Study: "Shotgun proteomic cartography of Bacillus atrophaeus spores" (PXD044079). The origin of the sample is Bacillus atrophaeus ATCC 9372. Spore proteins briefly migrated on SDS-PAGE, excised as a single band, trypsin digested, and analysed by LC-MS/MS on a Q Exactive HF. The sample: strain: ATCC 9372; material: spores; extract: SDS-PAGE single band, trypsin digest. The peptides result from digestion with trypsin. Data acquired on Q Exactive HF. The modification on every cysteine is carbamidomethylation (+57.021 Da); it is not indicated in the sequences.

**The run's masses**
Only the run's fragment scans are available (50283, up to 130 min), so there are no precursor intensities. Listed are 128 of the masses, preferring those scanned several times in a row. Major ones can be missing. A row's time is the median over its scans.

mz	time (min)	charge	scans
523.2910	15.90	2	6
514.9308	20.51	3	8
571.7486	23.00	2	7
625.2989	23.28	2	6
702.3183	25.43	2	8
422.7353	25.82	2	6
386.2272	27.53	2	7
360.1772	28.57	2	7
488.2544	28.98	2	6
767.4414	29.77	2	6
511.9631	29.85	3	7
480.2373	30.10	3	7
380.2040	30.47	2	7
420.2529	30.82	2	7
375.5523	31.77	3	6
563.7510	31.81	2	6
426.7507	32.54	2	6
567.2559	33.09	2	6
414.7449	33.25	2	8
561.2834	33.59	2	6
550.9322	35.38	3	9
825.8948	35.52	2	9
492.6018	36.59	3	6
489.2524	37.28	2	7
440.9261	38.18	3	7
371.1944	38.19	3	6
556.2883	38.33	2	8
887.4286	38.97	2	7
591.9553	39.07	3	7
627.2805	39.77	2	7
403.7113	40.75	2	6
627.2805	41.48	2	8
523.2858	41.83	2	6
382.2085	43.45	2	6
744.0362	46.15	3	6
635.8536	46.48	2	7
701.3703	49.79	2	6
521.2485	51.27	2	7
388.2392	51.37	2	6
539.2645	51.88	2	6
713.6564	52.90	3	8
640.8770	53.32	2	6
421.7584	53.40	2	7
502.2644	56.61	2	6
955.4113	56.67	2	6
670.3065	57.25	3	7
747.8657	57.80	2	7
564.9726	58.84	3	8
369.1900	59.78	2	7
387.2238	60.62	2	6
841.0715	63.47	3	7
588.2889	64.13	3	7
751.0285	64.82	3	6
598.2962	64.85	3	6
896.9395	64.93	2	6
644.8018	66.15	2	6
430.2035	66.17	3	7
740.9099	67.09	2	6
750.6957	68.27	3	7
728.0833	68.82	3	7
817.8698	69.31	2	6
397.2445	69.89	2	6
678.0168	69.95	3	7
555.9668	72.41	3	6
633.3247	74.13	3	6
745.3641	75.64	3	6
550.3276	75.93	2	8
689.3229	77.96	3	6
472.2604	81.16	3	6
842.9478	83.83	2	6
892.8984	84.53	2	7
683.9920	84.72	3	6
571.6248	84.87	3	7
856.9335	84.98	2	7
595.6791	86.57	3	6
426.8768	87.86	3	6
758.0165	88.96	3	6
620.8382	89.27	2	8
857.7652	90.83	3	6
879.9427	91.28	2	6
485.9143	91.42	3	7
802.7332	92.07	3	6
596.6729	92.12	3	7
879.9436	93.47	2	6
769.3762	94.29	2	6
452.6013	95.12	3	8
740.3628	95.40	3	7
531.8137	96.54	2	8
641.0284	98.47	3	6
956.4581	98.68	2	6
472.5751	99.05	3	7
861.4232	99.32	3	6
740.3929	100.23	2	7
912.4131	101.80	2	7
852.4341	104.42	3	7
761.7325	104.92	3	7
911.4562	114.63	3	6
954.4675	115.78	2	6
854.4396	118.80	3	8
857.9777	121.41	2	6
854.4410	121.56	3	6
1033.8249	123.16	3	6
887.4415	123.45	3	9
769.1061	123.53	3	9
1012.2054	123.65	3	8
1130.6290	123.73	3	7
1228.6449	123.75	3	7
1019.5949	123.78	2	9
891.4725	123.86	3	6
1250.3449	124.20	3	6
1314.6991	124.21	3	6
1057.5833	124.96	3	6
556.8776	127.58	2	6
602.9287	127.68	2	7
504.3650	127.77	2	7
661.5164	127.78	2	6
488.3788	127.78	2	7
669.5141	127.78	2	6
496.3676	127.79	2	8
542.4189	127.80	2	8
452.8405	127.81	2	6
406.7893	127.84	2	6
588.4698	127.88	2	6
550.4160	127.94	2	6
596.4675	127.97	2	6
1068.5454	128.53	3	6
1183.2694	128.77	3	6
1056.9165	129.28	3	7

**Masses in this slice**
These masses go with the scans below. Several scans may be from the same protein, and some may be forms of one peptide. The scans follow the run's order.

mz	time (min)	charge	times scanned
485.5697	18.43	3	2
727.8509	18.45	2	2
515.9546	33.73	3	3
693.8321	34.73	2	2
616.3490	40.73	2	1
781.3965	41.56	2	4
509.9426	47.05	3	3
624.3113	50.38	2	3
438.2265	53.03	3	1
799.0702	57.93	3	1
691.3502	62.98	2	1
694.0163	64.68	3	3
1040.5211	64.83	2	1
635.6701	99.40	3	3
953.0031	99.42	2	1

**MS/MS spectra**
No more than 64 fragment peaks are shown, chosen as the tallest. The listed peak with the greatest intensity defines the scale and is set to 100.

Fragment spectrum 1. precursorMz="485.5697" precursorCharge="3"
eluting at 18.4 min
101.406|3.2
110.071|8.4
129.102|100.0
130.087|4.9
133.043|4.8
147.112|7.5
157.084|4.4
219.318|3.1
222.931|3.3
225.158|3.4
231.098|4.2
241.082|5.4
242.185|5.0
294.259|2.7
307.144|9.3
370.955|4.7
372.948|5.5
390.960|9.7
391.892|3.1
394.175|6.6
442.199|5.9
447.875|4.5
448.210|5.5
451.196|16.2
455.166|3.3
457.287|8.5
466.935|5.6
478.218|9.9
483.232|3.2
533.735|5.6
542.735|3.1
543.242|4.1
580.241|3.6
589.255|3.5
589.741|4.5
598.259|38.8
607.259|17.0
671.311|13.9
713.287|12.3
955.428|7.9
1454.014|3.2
ID: LKEEGGKDFGSCK
How sure: near certain, 99%
Alternatives: -
Ions assigned:
101.406|3.2 "?"
110.071|8.4 "?"
129.102|100.0 "y1-H2O"
130.087|4.9 "y1-NH3"
133.043|4.8 "imm C(cam)"
147.112|7.5 "y1"
157.084|4.4 "?"
219.318|3.1 "?"
222.931|3.3 "?"
225.158|3.4 "b2-NH3"
231.098|4.2 "?"
241.082|5.4 "?"
242.185|5.0 "b2"
294.259|2.7 "?"
307.144|9.3 "y2"
370.955|4.7 "?"
372.948|5.5 "?"
390.960|9.7 "?"
391.892|3.1 "?"
394.175|6.6 "y3"
442.199|5.9 "?"
447.875|4.5 "y12^3+"
448.210|5.5 "y12^3+ isotope"
451.196|16.2 "y4"
455.166|3.3 "?"
457.287|8.5 "?"
466.935|5.6 "?"
478.218|9.9 "y9^2+"
483.232|3.2 "?"
533.735|5.6 "y10-H2O^2+"
542.735|3.1 "y10^2+"
543.242|4.1 "y10^2+ isotope"
580.241|3.6 "?"
589.255|3.5 "?"
589.741|4.5 "?"
598.259|38.8 "y5"
607.259|17.0 "y11^2+"
671.311|13.9 "y12^2+"
713.287|12.3 "y6"
955.428|7.9 "y9"
1454.014|3.2 "?"

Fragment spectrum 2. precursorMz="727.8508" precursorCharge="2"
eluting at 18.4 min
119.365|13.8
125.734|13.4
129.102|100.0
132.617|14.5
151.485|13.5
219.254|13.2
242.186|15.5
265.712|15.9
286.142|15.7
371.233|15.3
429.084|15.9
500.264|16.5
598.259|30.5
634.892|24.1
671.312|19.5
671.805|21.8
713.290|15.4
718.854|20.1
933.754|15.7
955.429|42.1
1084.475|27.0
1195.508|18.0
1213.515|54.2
Same neutral mass as scan 1, at another charge and at about the same time. Recurring here: that scan's b2, y5, y6, y9 and y12^2+.
ID: LKEEGGKDFGSCK
How sure: near certain, 99%
Alternatives: -
Ions assigned:
119.365|13.8 "?"
125.734|13.4 "?"
129.102|100.0 "y1-H2O"
132.617|14.5 "?"
151.485|13.5 "?"
219.254|13.2 "?"
242.186|15.5 "b2"
265.712|15.9 "?"
286.142|15.7 "?"
371.233|15.3 "b3"
429.084|15.9 "?"
500.264|16.5 "b4"
598.259|30.5 "y5"
634.892|24.1 "?"
671.312|19.5 "y12^2+"
671.805|21.8 "?"
713.290|15.4 "y6"
718.854|20.1 "prec-H2O^2+"
933.754|15.7 "?"
955.429|42.1 "y9"
1084.475|27.0 "y10"
1195.508|18.0 "y11-H2O"
1213.515|54.2 "y11"

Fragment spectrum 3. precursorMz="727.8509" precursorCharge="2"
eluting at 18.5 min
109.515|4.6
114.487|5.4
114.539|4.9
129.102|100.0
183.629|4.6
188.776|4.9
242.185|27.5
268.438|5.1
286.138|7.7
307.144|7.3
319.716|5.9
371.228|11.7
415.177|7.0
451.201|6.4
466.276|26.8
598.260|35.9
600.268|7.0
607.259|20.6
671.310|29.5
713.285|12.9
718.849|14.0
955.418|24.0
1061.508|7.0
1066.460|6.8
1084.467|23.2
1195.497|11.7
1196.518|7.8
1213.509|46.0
Same neutral mass as scan 1, in a different charge state and at about the same time. Recurring here: scan 1's b2, y2, y4, y5, y6, y9, y11^2+ and y12^2+.
ID: LKEEGGKDFGSCK
How sure: near certain, 99%
Alternatives: -
Ions assigned:
109.515|4.6 "?"
114.487|5.4 "?"
114.539|4.9 "?"
129.102|100.0 "y1-H2O"
183.629|4.6 "?"
188.776|4.9 "?"
242.185|27.5 "b2"
268.438|5.1 "?"
286.138|7.7 "?"
307.144|7.3 "y2"
319.716|5.9 "?"
371.228|11.7 "b3"
415.177|7.0 "?"
451.201|6.4 "y4"
466.276|26.8 "?"
598.260|35.9 "y5"
600.268|7.0 "?"
607.259|20.6 "y11^2+"
671.310|29.5 "y12^2+"
713.285|12.9 "y6"
718.849|14.0 "prec-H2O^2+"
955.418|24.0 "y9"
1061.508|7.0 "b10"
1066.460|6.8 "y10-H2O"
1084.467|23.2 "y10"
1195.497|11.7 "y11-H2O"
1196.518|7.8 "?"
1213.509|46.0 "y11"

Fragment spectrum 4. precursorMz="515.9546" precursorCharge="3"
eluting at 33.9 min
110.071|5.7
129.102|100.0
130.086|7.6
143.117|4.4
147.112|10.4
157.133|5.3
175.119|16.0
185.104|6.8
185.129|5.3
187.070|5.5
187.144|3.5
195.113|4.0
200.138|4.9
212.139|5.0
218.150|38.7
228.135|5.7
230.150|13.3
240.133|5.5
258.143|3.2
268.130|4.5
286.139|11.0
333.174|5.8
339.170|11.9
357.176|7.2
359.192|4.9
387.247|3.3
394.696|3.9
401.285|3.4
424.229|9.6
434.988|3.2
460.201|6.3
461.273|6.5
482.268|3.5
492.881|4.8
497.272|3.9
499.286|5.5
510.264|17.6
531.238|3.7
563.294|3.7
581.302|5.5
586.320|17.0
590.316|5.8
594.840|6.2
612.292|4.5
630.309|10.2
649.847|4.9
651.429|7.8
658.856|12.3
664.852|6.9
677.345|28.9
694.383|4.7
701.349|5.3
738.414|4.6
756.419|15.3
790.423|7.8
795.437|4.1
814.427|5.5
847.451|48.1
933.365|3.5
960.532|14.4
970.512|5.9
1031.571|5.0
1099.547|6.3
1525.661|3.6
ID: TKEGVAIGLSEKDAK
How sure: near certain, 99%
Alternatives: -
Ions assigned:
110.071|5.7 "?"
129.102|100.0 "y1-H2O"
130.086|7.6 "y1-NH3"
143.117|4.4 "?"
147.112|10.4 "y1"
157.133|5.3 "int(AI-CO)"
175.119|16.0 "?"
185.104|6.8 "?"
185.129|5.3 "int(AI)"
187.070|5.5 "int(EG)"
187.144|3.5 "?"
195.113|4.0 "?"
200.138|4.9 "y2-H2O"
212.139|5.0 "b2-H2O"
218.150|38.7 "y2"
228.135|5.7 "int(GVA)"
230.150|13.3 "b2"
240.133|5.5 "?"
258.143|3.2 "b5^2+"
268.130|4.5 "int(EGV-H2O)"
286.139|11.0 "int(EGV)"
333.174|5.8 "y3"
339.170|11.9 "y6^2+"
357.176|7.2 "int(EGVA)"
359.192|4.9 "b3"
387.247|3.3 "?"
394.696|3.9 "?"
401.285|3.4 "?"
424.229|9.6 "y8^2+"
434.988|3.2 "?"
460.201|6.3 "int(SEKD)"
461.273|6.5 "y4"
482.268|3.5 "y14^3+"
492.881|4.8 "?"
497.272|3.9 "b5-H2O"
499.286|5.5 "?"
510.264|17.6 "?"
531.238|3.7 "?"
563.294|3.7 "?"
581.302|5.5 "?"
586.320|17.0 "b6"
590.316|5.8 "y5"
594.840|6.2 "?"
612.292|4.5 "?"
630.309|10.2 "?"
649.847|4.9 "y13-H2O^2+"
651.429|7.8 "?"
658.856|12.3 "y13^2+"
664.852|6.9 "b13^2+"
677.345|28.9 "y6"
694.383|4.7 "?"
701.349|5.3 "?"
738.414|4.6 "b8-H2O"
756.419|15.3 "b8"
790.423|7.8 "y7"
795.437|4.1 "?"
814.427|5.5 "?"
847.451|48.1 "y8"
933.365|3.5 "?"
960.532|14.4 "y9"
970.512|5.9 "?"
1031.571|5.0 "y10"
1099.547|6.3 "?"
1525.661|3.6 "?"
Likely co-fragmented peptide: KRPVIGVTLAPHEK (3+), giving 510.264 is y4, 581.302 is y5, 651.429 is b6, 694.383 is y6, 795.437 is y7

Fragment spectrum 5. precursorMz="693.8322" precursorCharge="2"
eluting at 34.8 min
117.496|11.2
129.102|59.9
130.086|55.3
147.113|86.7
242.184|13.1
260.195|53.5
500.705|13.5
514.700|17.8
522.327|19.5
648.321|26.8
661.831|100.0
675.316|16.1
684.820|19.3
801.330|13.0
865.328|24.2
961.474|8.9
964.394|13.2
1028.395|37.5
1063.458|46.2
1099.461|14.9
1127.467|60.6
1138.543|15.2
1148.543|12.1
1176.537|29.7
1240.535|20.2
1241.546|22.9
ID: M(ox)TTEDRDYVIK
How sure: very likely, 90%
Alternatives: -
Ions assigned:
117.496|11.2 "?"
129.102|59.9 "y1-H2O"
130.086|55.3 "y1-NH3"
147.113|86.7 "y1"
242.184|13.1 "y2-H2O"
260.195|53.5 "y2"
500.705|13.5 "?"
514.700|17.8 "b8^2+"
522.327|19.5 "y4"
648.321|26.8 "?"
661.831|100.0 "prec-CH4SO^2+"
675.316|16.1 "?"
684.820|19.3 "prec-H2O^2+"
801.330|13.0 "b7-CH4SO"
865.328|24.2 "b7"
961.474|8.9 "?"
964.394|13.2 "b8-CH4SO"
1028.395|37.5 "b8"
1063.458|46.2 "b9-CH4SO"
1099.461|14.9 "a9"
1127.467|60.6 "b9"
1138.543|15.2 "?"
1148.543|12.1 "?"
1176.537|29.7 "?"
1240.535|20.2 "b10"
1241.546|22.9 "b10 isotope"

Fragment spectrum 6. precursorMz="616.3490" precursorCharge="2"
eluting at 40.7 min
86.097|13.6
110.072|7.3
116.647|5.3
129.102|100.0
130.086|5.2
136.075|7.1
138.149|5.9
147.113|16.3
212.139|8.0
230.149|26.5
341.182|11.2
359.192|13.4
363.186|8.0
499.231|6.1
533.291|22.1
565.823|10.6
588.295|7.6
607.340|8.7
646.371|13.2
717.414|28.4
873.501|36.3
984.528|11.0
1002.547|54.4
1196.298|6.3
Against scan 4, this peptide measures about 314.16 Da lighter. Recurring here: that scan's b2, b3 and y1. Shifted by that mass: scan 4's y6 to 363.186 (y3 here), y8 to 533.291 (y5 here), y9 to 646.371 (y6 here), y10 to 717.414 (y7 here).
ID: TKEGVAIGLSEK
How sure: near certain, 99%
Alternatives: -
Ions assigned:
86.097|13.6 "imm L/I"
110.072|7.3 "?"
116.647|5.3 "?"
129.102|100.0 "y1-H2O"
130.086|5.2 "y1-NH3"
136.075|7.1 "?"
138.149|5.9 "?"
147.113|16.3 "y1"
212.139|8.0 "b2-H2O"
230.149|26.5 "b2"
341.182|11.2 "b3-H2O"
359.192|13.4 "b3"
363.186|8.0 "y3"
499.231|6.1 "?"
533.291|22.1 "y5"
565.823|10.6 "y11^2+"
588.295|7.6 "?"
607.340|8.7 "prec-H2O^2+"
646.371|13.2 "y6"
717.414|28.4 "y7"
873.501|36.3 "y9"
984.528|11.0 "y10-H2O"
1002.547|54.4 "y10"
1196.298|6.3 "?"

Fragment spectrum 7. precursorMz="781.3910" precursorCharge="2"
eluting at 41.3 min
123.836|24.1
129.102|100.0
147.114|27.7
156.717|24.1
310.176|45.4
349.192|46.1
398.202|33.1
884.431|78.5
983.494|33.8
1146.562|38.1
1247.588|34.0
ID: EGKTYVGTTDTVYK
How sure: very likely, 90%
Alternatives: -
Ions assigned:
123.836|24.1 "?"
129.102|100.0 "y1-H2O"
147.114|27.7 "y1"
156.717|24.1 "?"
310.176|45.4 "y2"
349.192|46.1 "?"
398.202|33.1 "b4-H2O"
884.431|78.5 "y8"
983.494|33.8 "y9"
1146.562|38.1 "y10"
1247.588|34.0 "?"

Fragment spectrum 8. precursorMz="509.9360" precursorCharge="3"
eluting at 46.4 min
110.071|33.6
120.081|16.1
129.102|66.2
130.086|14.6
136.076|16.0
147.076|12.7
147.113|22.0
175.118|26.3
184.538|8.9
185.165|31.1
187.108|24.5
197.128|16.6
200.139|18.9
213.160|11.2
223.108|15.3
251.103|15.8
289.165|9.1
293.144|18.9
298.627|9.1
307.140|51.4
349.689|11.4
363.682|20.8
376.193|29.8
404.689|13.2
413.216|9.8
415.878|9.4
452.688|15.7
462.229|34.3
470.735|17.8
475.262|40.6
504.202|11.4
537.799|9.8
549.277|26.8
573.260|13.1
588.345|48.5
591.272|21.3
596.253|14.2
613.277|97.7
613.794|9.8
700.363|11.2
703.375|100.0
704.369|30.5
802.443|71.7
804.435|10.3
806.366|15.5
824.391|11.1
ID: KM(ox)AEHIVDLVSNR
How sure: near certain, 99%
Alternatives: -
Ions assigned:
110.071|33.6 "imm H"
120.081|16.1 "?"
129.102|66.2 "?"
130.086|14.6 "?"
136.076|16.0 "?"
147.076|12.7 "?"
147.113|22.0 "?"
175.118|26.3 "y1"
184.538|8.9 "?"
185.165|31.1 "int(IV-CO)"
187.108|24.5 "int(VS)"
197.128|16.6 "?"
200.139|18.9 "?"
213.160|11.2 "int(IV)"
223.108|15.3 "?"
251.103|15.8 "?"
289.165|9.1 "y2"
293.144|18.9 "?"
298.627|9.1 "b5-NH3^2+"
307.140|51.4 "b5^2+"
349.689|11.4 "?"
363.682|20.8 "b6^2+"
376.193|29.8 "y3"
404.689|13.2 "?"
413.216|9.8 "b7^2+"
415.878|9.4 "?"
452.688|15.7 "?"
462.229|34.3 "?"
470.735|17.8 "b8^2+"
475.262|40.6 "y4"
504.202|11.4 "?"
537.799|9.8 "?"
549.277|26.8 "b5-CH4SO"
573.260|13.1 "?"
588.345|48.5 "y5"
591.272|21.3 "?"
596.253|14.2 "b5-NH3"
613.277|97.7 "b5"
613.794|9.8 "?"
700.363|11.2 "y12^2+"
703.375|100.0 "y6"
704.369|30.5 "?"
802.443|71.7 "y7"
804.435|10.3 "?"
806.366|15.5 "?"
824.391|11.1 "?"

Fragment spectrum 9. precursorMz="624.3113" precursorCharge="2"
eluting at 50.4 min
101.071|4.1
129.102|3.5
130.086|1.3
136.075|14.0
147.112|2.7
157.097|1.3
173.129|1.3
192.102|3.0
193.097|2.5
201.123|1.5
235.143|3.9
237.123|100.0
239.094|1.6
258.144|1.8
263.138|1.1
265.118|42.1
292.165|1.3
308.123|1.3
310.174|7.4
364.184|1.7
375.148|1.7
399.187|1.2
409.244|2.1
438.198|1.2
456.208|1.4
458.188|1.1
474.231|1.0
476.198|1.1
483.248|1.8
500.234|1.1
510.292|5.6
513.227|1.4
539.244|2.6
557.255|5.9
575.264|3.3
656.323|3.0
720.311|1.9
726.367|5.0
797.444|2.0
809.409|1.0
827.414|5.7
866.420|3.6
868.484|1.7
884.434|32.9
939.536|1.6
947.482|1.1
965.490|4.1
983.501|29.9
Compared with scan 7, this peptide measures about 314.16 Da lighter. Shared peaks include scan 7's y1, y2, y8 and y9.
ID: TYVGTTDTVYK
How sure: near certain, 99%
Alternatives: -
Ions assigned:
101.071|4.1 "?"
129.102|3.5 "y1-H2O"
130.086|1.3 "y1-NH3"
136.075|14.0 "imm Y"
147.112|2.7 "y1"
157.097|1.3 "int(VG)"
173.129|1.3 "int(TV-CO)"
192.102|3.0 "?"
193.097|2.5 "?"
201.123|1.5 "int(TV)"
235.143|3.9 "int(YV-CO)"
237.123|100.0 "a2"
239.094|1.6 "?"
258.144|1.8 "int(VGT)"
263.138|1.1 "int(YV)"
265.118|42.1 "b2"
292.165|1.3 "y2-H2O"
308.123|1.3 "?"
310.174|7.4 "y2"
364.184|1.7 "b3"
375.148|1.7 "int(GTTD)"
399.187|1.2 "?"
409.244|2.1 "y3"
438.198|1.2 "?"
456.208|1.4 "?"
458.188|1.1 "?"
474.231|1.0 "?"
476.198|1.1 "?"
483.248|1.8 "y9-H2O^2+"
500.234|1.1 "?"
510.292|5.6 "y4"
513.227|1.4 "?"
539.244|2.6 "?"
557.255|5.9 "?"
575.264|3.3 "?"
656.323|3.0 "?"
720.311|1.9 "?"
726.367|5.0 "y6"
797.444|2.0 "?"
809.409|1.0 "y7-H2O"
827.414|5.7 "y7"
866.420|3.6 "y8-H2O"
868.484|1.7 "?"
884.434|32.9 "y8"
939.536|1.6 "?"
947.482|1.1 "?"
965.490|4.1 "y9-H2O"
983.501|29.9 "y9"

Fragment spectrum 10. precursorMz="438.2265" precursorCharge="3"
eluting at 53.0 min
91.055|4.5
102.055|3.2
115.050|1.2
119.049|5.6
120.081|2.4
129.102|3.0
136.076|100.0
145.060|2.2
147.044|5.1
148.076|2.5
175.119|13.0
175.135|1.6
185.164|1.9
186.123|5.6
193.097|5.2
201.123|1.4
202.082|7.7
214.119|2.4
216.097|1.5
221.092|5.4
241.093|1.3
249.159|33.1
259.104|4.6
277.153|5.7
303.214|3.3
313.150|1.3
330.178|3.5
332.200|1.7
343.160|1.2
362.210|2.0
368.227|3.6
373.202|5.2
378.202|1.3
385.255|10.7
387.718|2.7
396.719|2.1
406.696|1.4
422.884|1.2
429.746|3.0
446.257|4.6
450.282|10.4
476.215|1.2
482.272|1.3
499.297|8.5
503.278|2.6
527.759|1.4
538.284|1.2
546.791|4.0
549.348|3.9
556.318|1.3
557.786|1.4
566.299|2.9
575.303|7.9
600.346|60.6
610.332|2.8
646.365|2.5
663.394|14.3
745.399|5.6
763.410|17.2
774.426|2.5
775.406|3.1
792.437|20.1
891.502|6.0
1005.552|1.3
ID: YGSNVENVFKR
How sure: near certain, 99%
Alternatives: -
Ions assigned:
91.055|4.5 "?"
102.055|3.2 "imm E"
115.050|1.2 "?"
119.049|5.6 "?"
120.081|2.4 "imm F"
129.102|3.0 "?"
136.076|100.0 "imm Y"
145.060|2.2 "int(GS)"
147.044|5.1 "?"
148.076|2.5 "?"
175.119|13.0 "y1"
175.135|1.6 "?"
185.164|1.9 "?"
186.123|5.6 "int(NV-CO)"
193.097|5.2 "a2"
201.123|1.4 "?"
202.082|7.7 "int(SN)"
214.119|2.4 "int(NV)"
216.097|1.5 "?"
221.092|5.4 "b2"
241.093|1.3 "int(GSN-H2O)"
249.159|33.1 "?"
259.104|4.6 "int(GSN)"
277.153|5.7 "?"
303.214|3.3 "y2"
313.150|1.3 "?"
330.178|3.5 "?"
332.200|1.7 "y5^2+"
343.160|1.2 "int(NVE)"
362.210|2.0 "?"
368.227|3.6 "?"
373.202|5.2 "?"
378.202|1.3 "?"
385.255|10.7 "?"
387.718|2.7 "y6-H2O^2+"
396.719|2.1 "y6^2+"
406.696|1.4 "?"
422.884|1.2 "?"
429.746|3.0 "?"
446.257|4.6 "y7^2+"
450.282|10.4 "y3"
476.215|1.2 "?"
482.272|1.3 "?"
499.297|8.5 "?"
503.278|2.6 "y8^2+"
527.759|1.4 "?"
538.284|1.2 "y9-NH3^2+"
546.791|4.0 "y9^2+"
549.348|3.9 "y4"
556.318|1.3 "?"
557.786|1.4 "?"
566.299|2.9 "y10-H2O^2+"
575.303|7.9 "y10^2+"
600.346|60.6 "?"
610.332|2.8 "?"
646.365|2.5 "y5-NH3"
663.394|14.3 "y5"
745.399|5.6 "?"
763.410|17.2 "?"
774.426|2.5 "y6-H2O"
775.406|3.1 "y6-NH3"
792.437|20.1 "y6"
891.502|6.0 "y7"
1005.552|1.3 "y8"
Likely co-fragmented peptide: LYTNPLR (2+), giving 277.153 is b2, 378.202 is b3, 385.255 is y3, 499.297 is y4, 600.346 is y5, 763.410 is y6

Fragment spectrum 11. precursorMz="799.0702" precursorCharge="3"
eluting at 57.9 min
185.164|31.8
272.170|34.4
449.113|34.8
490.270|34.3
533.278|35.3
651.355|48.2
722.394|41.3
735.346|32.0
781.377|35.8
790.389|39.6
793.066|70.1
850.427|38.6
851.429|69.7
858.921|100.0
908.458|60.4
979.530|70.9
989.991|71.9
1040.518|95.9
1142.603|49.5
ID: EGKTYVGTTDTVYKEALEHPR selected as M+1
How sure: near certain, 99%
Alternatives: -
Ions assigned:
185.164|31.8 "?"
272.170|34.4 "y2"
449.113|34.8 "?"
490.270|34.3 "y8^2+"
533.278|35.3 "?"
651.355|48.2 "y5"
722.394|41.3 "y6"
735.346|32.0 "?"
781.377|35.8 "?"
790.389|39.6 "?"
793.066|70.1 "prec-NH3^3+"
850.427|38.6 "y15-NH3^2+"
851.429|69.7 "y7"
858.921|100.0 "y15^2+"
908.458|60.4 "y16^2+"
979.530|70.9 "y8"
989.991|71.9 "y17^2+"
1040.518|95.9 "y18^2+"
1142.603|49.5 "y9"

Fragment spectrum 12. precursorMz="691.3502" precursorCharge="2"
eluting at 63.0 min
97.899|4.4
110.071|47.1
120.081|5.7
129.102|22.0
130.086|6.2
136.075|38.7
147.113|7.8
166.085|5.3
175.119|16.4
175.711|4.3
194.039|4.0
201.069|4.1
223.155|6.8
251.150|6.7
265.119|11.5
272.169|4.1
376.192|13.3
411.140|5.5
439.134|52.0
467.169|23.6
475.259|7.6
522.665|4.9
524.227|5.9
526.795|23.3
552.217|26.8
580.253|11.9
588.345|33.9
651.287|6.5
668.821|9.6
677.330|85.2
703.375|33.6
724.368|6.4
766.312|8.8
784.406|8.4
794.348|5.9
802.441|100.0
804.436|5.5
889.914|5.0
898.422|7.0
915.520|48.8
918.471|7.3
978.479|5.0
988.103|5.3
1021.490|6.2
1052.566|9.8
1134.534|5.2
Relative to scan 8, the neutral mass is about 146.10 Da lighter. The peaks in common include that scan's y1, y3, y4, y5, y6 and y7. Shifted by that mass: that scan's b5 to 467.169 (b4 here).
ID: M(ox)AE(-h2o)HIVDLVSNR
How sure: likely, 80%
Alternatives: none of these (long shot, 20%)
Ions assigned:
97.899|4.4 "?"
110.071|47.1 "imm H"
120.081|5.7 "?"
129.102|22.0 "?"
130.086|6.2 "?"
136.075|38.7 "?"
147.113|7.8 "?"
166.085|5.3 "?"
175.119|16.4 "y1"
175.711|4.3 "?"
194.039|4.0 "?"
201.069|4.1 "b2-H2O"
223.155|6.8 "int(HI-CO)"
251.150|6.7 "int(HI)"
265.119|11.5 "?"
272.169|4.1 "?"
376.192|13.3 "y3"
411.140|5.5 "?"
439.134|52.0 "?"
467.169|23.6 "b4"
475.259|7.6 "y4"
522.665|4.9 "?"
524.227|5.9 "?"
526.795|23.3 "y9^2+"
552.217|26.8 "?"
580.253|11.9 "b5"
588.345|33.9 "y5"
651.287|6.5 "?"
668.821|9.6 "?"
677.330|85.2 "?"
703.375|33.6 "y6"
724.368|6.4 "?"
766.312|8.8 "?"
784.406|8.4 "?"
794.348|5.9 "b7"
802.441|100.0 "y7"
804.436|5.5 "?"
889.914|5.0 "?"
898.422|7.0 "?"
915.520|48.8 "y8"
918.471|7.3 "?"
978.479|5.0 "?"
988.103|5.3 "?"
1021.490|6.2 "?"
1052.566|9.8 "?"
1134.534|5.2 "?"

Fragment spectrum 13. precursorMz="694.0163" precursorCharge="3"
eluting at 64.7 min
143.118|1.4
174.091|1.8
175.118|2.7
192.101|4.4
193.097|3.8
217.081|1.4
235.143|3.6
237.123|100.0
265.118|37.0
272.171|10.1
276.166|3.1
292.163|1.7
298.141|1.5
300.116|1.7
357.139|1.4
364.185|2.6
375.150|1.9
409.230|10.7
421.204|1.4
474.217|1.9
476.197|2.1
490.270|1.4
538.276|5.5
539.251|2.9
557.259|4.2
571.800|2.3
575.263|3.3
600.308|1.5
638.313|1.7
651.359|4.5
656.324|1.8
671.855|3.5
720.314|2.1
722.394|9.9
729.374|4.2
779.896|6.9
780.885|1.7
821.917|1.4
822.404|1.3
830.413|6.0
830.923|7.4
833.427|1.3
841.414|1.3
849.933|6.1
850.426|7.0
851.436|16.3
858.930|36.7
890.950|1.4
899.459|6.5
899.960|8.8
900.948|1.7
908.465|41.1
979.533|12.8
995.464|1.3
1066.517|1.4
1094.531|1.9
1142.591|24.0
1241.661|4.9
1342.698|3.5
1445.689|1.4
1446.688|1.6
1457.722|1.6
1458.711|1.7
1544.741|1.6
Compared with scan 9, the neutral mass is about 832.42 Da heavier. Recurring here: scan 9's b2 and b3. Shifted by that mass: scan 9's y1 to 979.533 (y8 here), y2 to 1142.591 (y9 here), y3 to 1241.661 (y10 here), y4 to 1342.698 (y11 here).
ID: TYVGTTDTVYKEALEHPR
How sure: near certain, 99%
Alternatives: -
Ions assigned:
143.118|1.4 "?"
174.091|1.8 "?"
175.118|2.7 "y1"
192.101|4.4 "?"
193.097|3.8 "?"
217.081|1.4 "int(TD)"
235.143|3.6 "?"
237.123|100.0 "a2"
265.118|37.0 "b2"
272.171|10.1 "y2"
276.166|3.1 "?"
292.163|1.7 "int(YK)"
298.141|1.5 "?"
300.116|1.7 "?"
357.139|1.4 "?"
364.185|2.6 "b3"
375.150|1.9 "int(GTTD)"
409.230|10.7 "y3"
421.204|1.4 "b4"
474.217|1.9 "?"
476.197|2.1 "?"
490.270|1.4 "y8^2+"
538.276|5.5 "y4"
539.251|2.9 "?"
557.259|4.2 "?"
571.800|2.3 "y9^2+"
575.263|3.3 "?"
600.308|1.5 "?"
638.313|1.7 "?"
651.359|4.5 "y5"
656.324|1.8 "?"
671.855|3.5 "y11^2+"
720.314|2.1 "b7-H2O"
722.394|9.9 "y6"
729.374|4.2 "y12^2+"
779.896|6.9 "y13^2+"
780.885|1.7 "?"
821.917|1.4 "?"
822.404|1.3 "?"
830.413|6.0 "y14^2+"
830.923|7.4 "?"
833.427|1.3 "y7-H2O"
841.414|1.3 "?"
849.933|6.1 "y15-H2O^2+"
850.426|7.0 "?"
851.436|16.3 "y7"
858.930|36.7 "y15^2+"
890.950|1.4 "?"
899.459|6.5 "y16-H2O^2+"
899.960|8.8 "y16-NH3^2+"
900.948|1.7 "?"
908.465|41.1 "y16^2+"
979.533|12.8 "y8"
995.464|1.3 "?"
1066.517|1.4 "?"
1094.531|1.9 "?"
1142.591|24.0 "y9"
1241.661|4.9 "y10"
1342.698|3.5 "y11"
1445.689|1.4 "?"
1446.688|1.6 "?"
1457.722|1.6 "y12"
1458.711|1.7 "?"
1544.741|1.6 "?"

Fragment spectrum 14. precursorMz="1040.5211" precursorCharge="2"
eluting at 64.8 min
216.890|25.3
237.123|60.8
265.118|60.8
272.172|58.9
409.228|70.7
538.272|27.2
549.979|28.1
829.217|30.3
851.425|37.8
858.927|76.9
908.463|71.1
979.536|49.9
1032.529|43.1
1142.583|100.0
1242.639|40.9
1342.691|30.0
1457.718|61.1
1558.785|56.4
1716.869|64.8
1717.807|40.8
The same neutral mass as scan 13, at another charge and at about the same time. The peaks in common include that scan's y4, y7, y8, y9, y11, y12, y15^2+ and y16^2+.
ID: TYVGTTDTVYKEALEHPR
How sure: near certain, 99%
Alternatives: -
Ions assigned:
216.890|25.3 "?"
237.123|60.8 "a2"
265.118|60.8 "b2"
272.172|58.9 "y2"
409.228|70.7 "y3"
538.272|27.2 "y4"
549.979|28.1 "?"
829.217|30.3 "?"
851.425|37.8 "y7"
858.927|76.9 "y15^2+"
908.463|71.1 "y16^2+"
979.536|49.9 "y8"
1032.529|43.1 "?"
1142.583|100.0 "y9"
1242.639|40.9 "?"
1342.691|30.0 "y11"
1457.718|61.1 "y12"
1558.785|56.4 "y13"
1716.869|64.8 "y15"
1717.807|40.8 "?"

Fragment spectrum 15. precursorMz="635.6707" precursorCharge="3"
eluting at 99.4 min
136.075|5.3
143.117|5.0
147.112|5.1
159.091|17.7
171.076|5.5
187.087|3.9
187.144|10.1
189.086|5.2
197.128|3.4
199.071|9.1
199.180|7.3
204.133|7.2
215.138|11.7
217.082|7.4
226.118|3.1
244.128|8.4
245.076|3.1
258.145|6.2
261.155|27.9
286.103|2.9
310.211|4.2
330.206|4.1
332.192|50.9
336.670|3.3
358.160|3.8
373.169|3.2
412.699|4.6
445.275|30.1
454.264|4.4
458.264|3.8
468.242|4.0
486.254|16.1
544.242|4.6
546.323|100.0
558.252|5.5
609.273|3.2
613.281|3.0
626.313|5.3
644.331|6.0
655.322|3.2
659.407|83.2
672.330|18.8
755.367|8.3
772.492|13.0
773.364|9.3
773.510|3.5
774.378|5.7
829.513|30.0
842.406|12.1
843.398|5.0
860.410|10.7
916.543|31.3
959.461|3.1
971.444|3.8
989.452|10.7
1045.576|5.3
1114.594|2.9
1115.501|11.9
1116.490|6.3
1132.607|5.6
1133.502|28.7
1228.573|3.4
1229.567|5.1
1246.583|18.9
ID: KDEIWTSESGLITIAGGK
How sure: near certain, 99%
Alternatives: -
Ions assigned:
136.075|5.3 "?"
143.117|5.0 "?"
147.112|5.1 "y1"
159.091|17.7 "imm W"
171.076|5.5 "int(TS-H2O)"
187.087|3.9 "b3^2+"
187.144|10.1 "int(IT-CO)"
189.086|5.2 "int(TS)"
197.128|3.4 "int(IT-H2O)"
199.071|9.1 "int(SE-H2O)"
199.180|7.3 "?"
204.133|7.2 "y2"
215.138|11.7 "int(IT)"
217.082|7.4 "int(SE)"
226.118|3.1 "b2-H2O"
244.128|8.4 "b2"
245.076|3.1 "int(DE)"
258.145|6.2 "int(SGL)"
261.155|27.9 "y3"
286.103|2.9 "?"
310.211|4.2 "?"
330.206|4.1 "y7^2+"
332.192|50.9 "y4"
336.670|3.3 "b5^2+"
358.160|3.8 "int(DEI)"
373.169|3.2 "b3"
412.699|4.6 "?"
445.275|30.1 "y5"
454.264|4.4 "?"
458.264|3.8 "?"
468.242|4.0 "b4-H2O"
486.254|16.1 "b4"
544.242|4.6 "int(DEIW)"
546.323|100.0 "y6"
558.252|5.5 "b10-H2O^2+"
609.273|3.2 "?"
613.281|3.0 "?"
626.313|5.3 "?"
644.331|6.0 "?"
655.322|3.2 "?"
659.407|83.2 "y7"
672.330|18.8 "b5"
755.367|8.3 "b6-H2O"
772.492|13.0 "y8"
773.364|9.3 "?"
773.510|3.5 "?"
774.378|5.7 "?"
829.513|30.0 "y9"
842.406|12.1 "b7-H2O"
843.398|5.0 "?"
860.410|10.7 "b7"
916.543|31.3 "y10"
959.461|3.1 "?"
971.444|3.8 "b8-H2O"
989.452|10.7 "b8"
1045.576|5.3 "y11"
1114.594|2.9 "?"
1115.501|11.9 "b10-H2O"
1116.490|6.3 "?"
1132.607|5.6 "y12"
1133.502|28.7 "b10"
1228.573|3.4 "b11-H2O"
1229.567|5.1 "b11-NH3"
1246.583|18.9 "b11"

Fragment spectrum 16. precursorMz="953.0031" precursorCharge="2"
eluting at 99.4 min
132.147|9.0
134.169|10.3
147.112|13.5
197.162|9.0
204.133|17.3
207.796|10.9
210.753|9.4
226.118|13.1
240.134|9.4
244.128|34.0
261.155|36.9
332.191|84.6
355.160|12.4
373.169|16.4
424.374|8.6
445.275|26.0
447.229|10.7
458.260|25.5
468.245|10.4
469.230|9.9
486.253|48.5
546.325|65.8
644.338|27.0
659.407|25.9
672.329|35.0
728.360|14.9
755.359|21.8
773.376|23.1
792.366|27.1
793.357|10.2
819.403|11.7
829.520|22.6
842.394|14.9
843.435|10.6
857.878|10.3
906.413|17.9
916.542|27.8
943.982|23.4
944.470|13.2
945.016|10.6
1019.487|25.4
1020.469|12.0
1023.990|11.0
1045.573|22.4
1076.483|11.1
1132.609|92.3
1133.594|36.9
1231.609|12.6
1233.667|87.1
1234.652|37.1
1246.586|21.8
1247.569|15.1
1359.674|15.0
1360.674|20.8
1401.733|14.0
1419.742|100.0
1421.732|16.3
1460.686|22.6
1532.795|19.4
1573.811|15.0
Same neutral mass as scan 15, in a different charge state and at about the same time. Shared peaks include scan 15's y4, y5, y6, y7, y9, y10, y11 and y12.
ID: KDEIWTSESGLITIAGGK
How sure: near certain, 99%
Alternatives: -
Ions assigned:
132.147|9.0 "?"
134.169|10.3 "?"
147.112|13.5 "y1"
197.162|9.0 "?"
204.133|17.3 "y2"
207.796|10.9 "?"
210.753|9.4 "?"
226.118|13.1 "b2-H2O"
240.134|9.4 "?"
244.128|34.0 "b2"
261.155|36.9 "y3"
332.191|84.6 "y4"
355.160|12.4 "b3-H2O"
373.169|16.4 "b3"
424.374|8.6 "?"
445.275|26.0 "y5"
447.229|10.7 "?"
458.260|25.5 "a4"
468.245|10.4 "b4-H2O"
469.230|9.9 "b4-NH3"
486.253|48.5 "b4"
546.325|65.8 "y6"
644.338|27.0 "a5"
659.407|25.9 "y7"
672.329|35.0 "b5"
728.360|14.9 "?"
755.359|21.8 "?"
773.376|23.1 "b6"
792.366|27.1 "?"
793.357|10.2 "?"
819.403|11.7 "?"
829.520|22.6 "y9"
842.394|14.9 "b7-H2O"
843.435|10.6 "?"
857.878|10.3 "?"
906.413|17.9 "?"
916.542|27.8 "y10"
943.982|23.4 "prec-H2O^2+"
944.470|13.2 "?"
945.016|10.6 "?"
1019.487|25.4 "?"
1020.469|12.0 "?"
1023.990|11.0 "?"
1045.573|22.4 "y11"
1076.483|11.1 "b9"
1132.609|92.3 "y12"
1133.594|36.9 "?"
1231.609|12.6 "?"
1233.667|87.1 "y13"
1234.652|37.1 "?"
1246.586|21.8 "b11"
1247.569|15.1 "?"
1359.674|15.0 "b12"
1360.674|20.8 "b12 isotope"
1401.733|14.0 "y14-H2O"
1419.742|100.0 "y14"
1421.732|16.3 "?"
1460.686|22.6 "?"
1532.795|19.4 "?"
1573.811|15.0 "b14"

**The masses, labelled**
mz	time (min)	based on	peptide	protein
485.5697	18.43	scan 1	LKEEGGKDFGSCK	Glycerol-3-phosphate dehydrogenase (A0ABM5LUL1)
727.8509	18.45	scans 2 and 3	LKEEGGKDFGSCK	Glycerol-3-phosphate dehydrogenase (A0ABM5LUL1)
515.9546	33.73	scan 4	TKEGVAIGLSEKDAK	Glycerol-3-phosphate dehydrogenase (A0ABM5LUL1)
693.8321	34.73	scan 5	M(ox)TTEDRDYVIK	Glycerol-3-phosphate dehydrogenase (A0ABM5LUL1)
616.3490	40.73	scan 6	TKEGVAIGLSEK	Glycerol-3-phosphate dehydrogenase (A0ABM5LUL1)
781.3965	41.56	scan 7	EGKTYVGTTDTVYK	Glycerol-3-phosphate dehydrogenase (A0ABM5LUL1)
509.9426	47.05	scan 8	KM(ox)AEHIVDLVSNR	Glycerol-3-phosphate dehydrogenase (A0ABM5LUL1)
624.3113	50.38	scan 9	TYVGTTDTVYK	Glycerol-3-phosphate dehydrogenase (A0ABM5LUL1)
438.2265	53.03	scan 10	YGSNVENVFKR	Glycerol-3-phosphate dehydrogenase (A0ABM5LUL1)
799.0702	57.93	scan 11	EGKTYVGTTDTVYKEALEHPR selected as M+1	Glycerol-3-phosphate dehydrogenase (A0ABM5LUL1)
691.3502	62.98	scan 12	M(ox)AE(-h2o)HIVDLVSNR (uncertain)	Glycerol-3-phosphate dehydrogenase (A0ABM5LUL1), if the peptide is right
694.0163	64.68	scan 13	TYVGTTDTVYKEALEHPR	Glycerol-3-phosphate dehydrogenase (A0ABM5LUL1)
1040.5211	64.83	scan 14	TYVGTTDTVYKEALEHPR	Glycerol-3-phosphate dehydrogenase (A0ABM5LUL1)
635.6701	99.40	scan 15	KDEIWTSESGLITIAGGK	Glycerol-3-phosphate dehydrogenase (A0ABM5LUL1)
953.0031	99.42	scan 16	KDEIWTSESGLITIAGGK	Glycerol-3-phosphate dehydrogenase (A0ABM5LUL1)

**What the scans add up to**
- Scans 1, 2, 3, 4, 5, 6, 7, 8, 9, 10, 11, 13, 14, 15 and 16: 11 peptides of Glycerol-3-phosphate dehydrogenase (BATR1942_02250, A0ABM5LUL1). These scans cover residues 287-318, 358-375, 381-406, 431-445 and 451-461 of its 554 residues. Scan 12 may belong here too.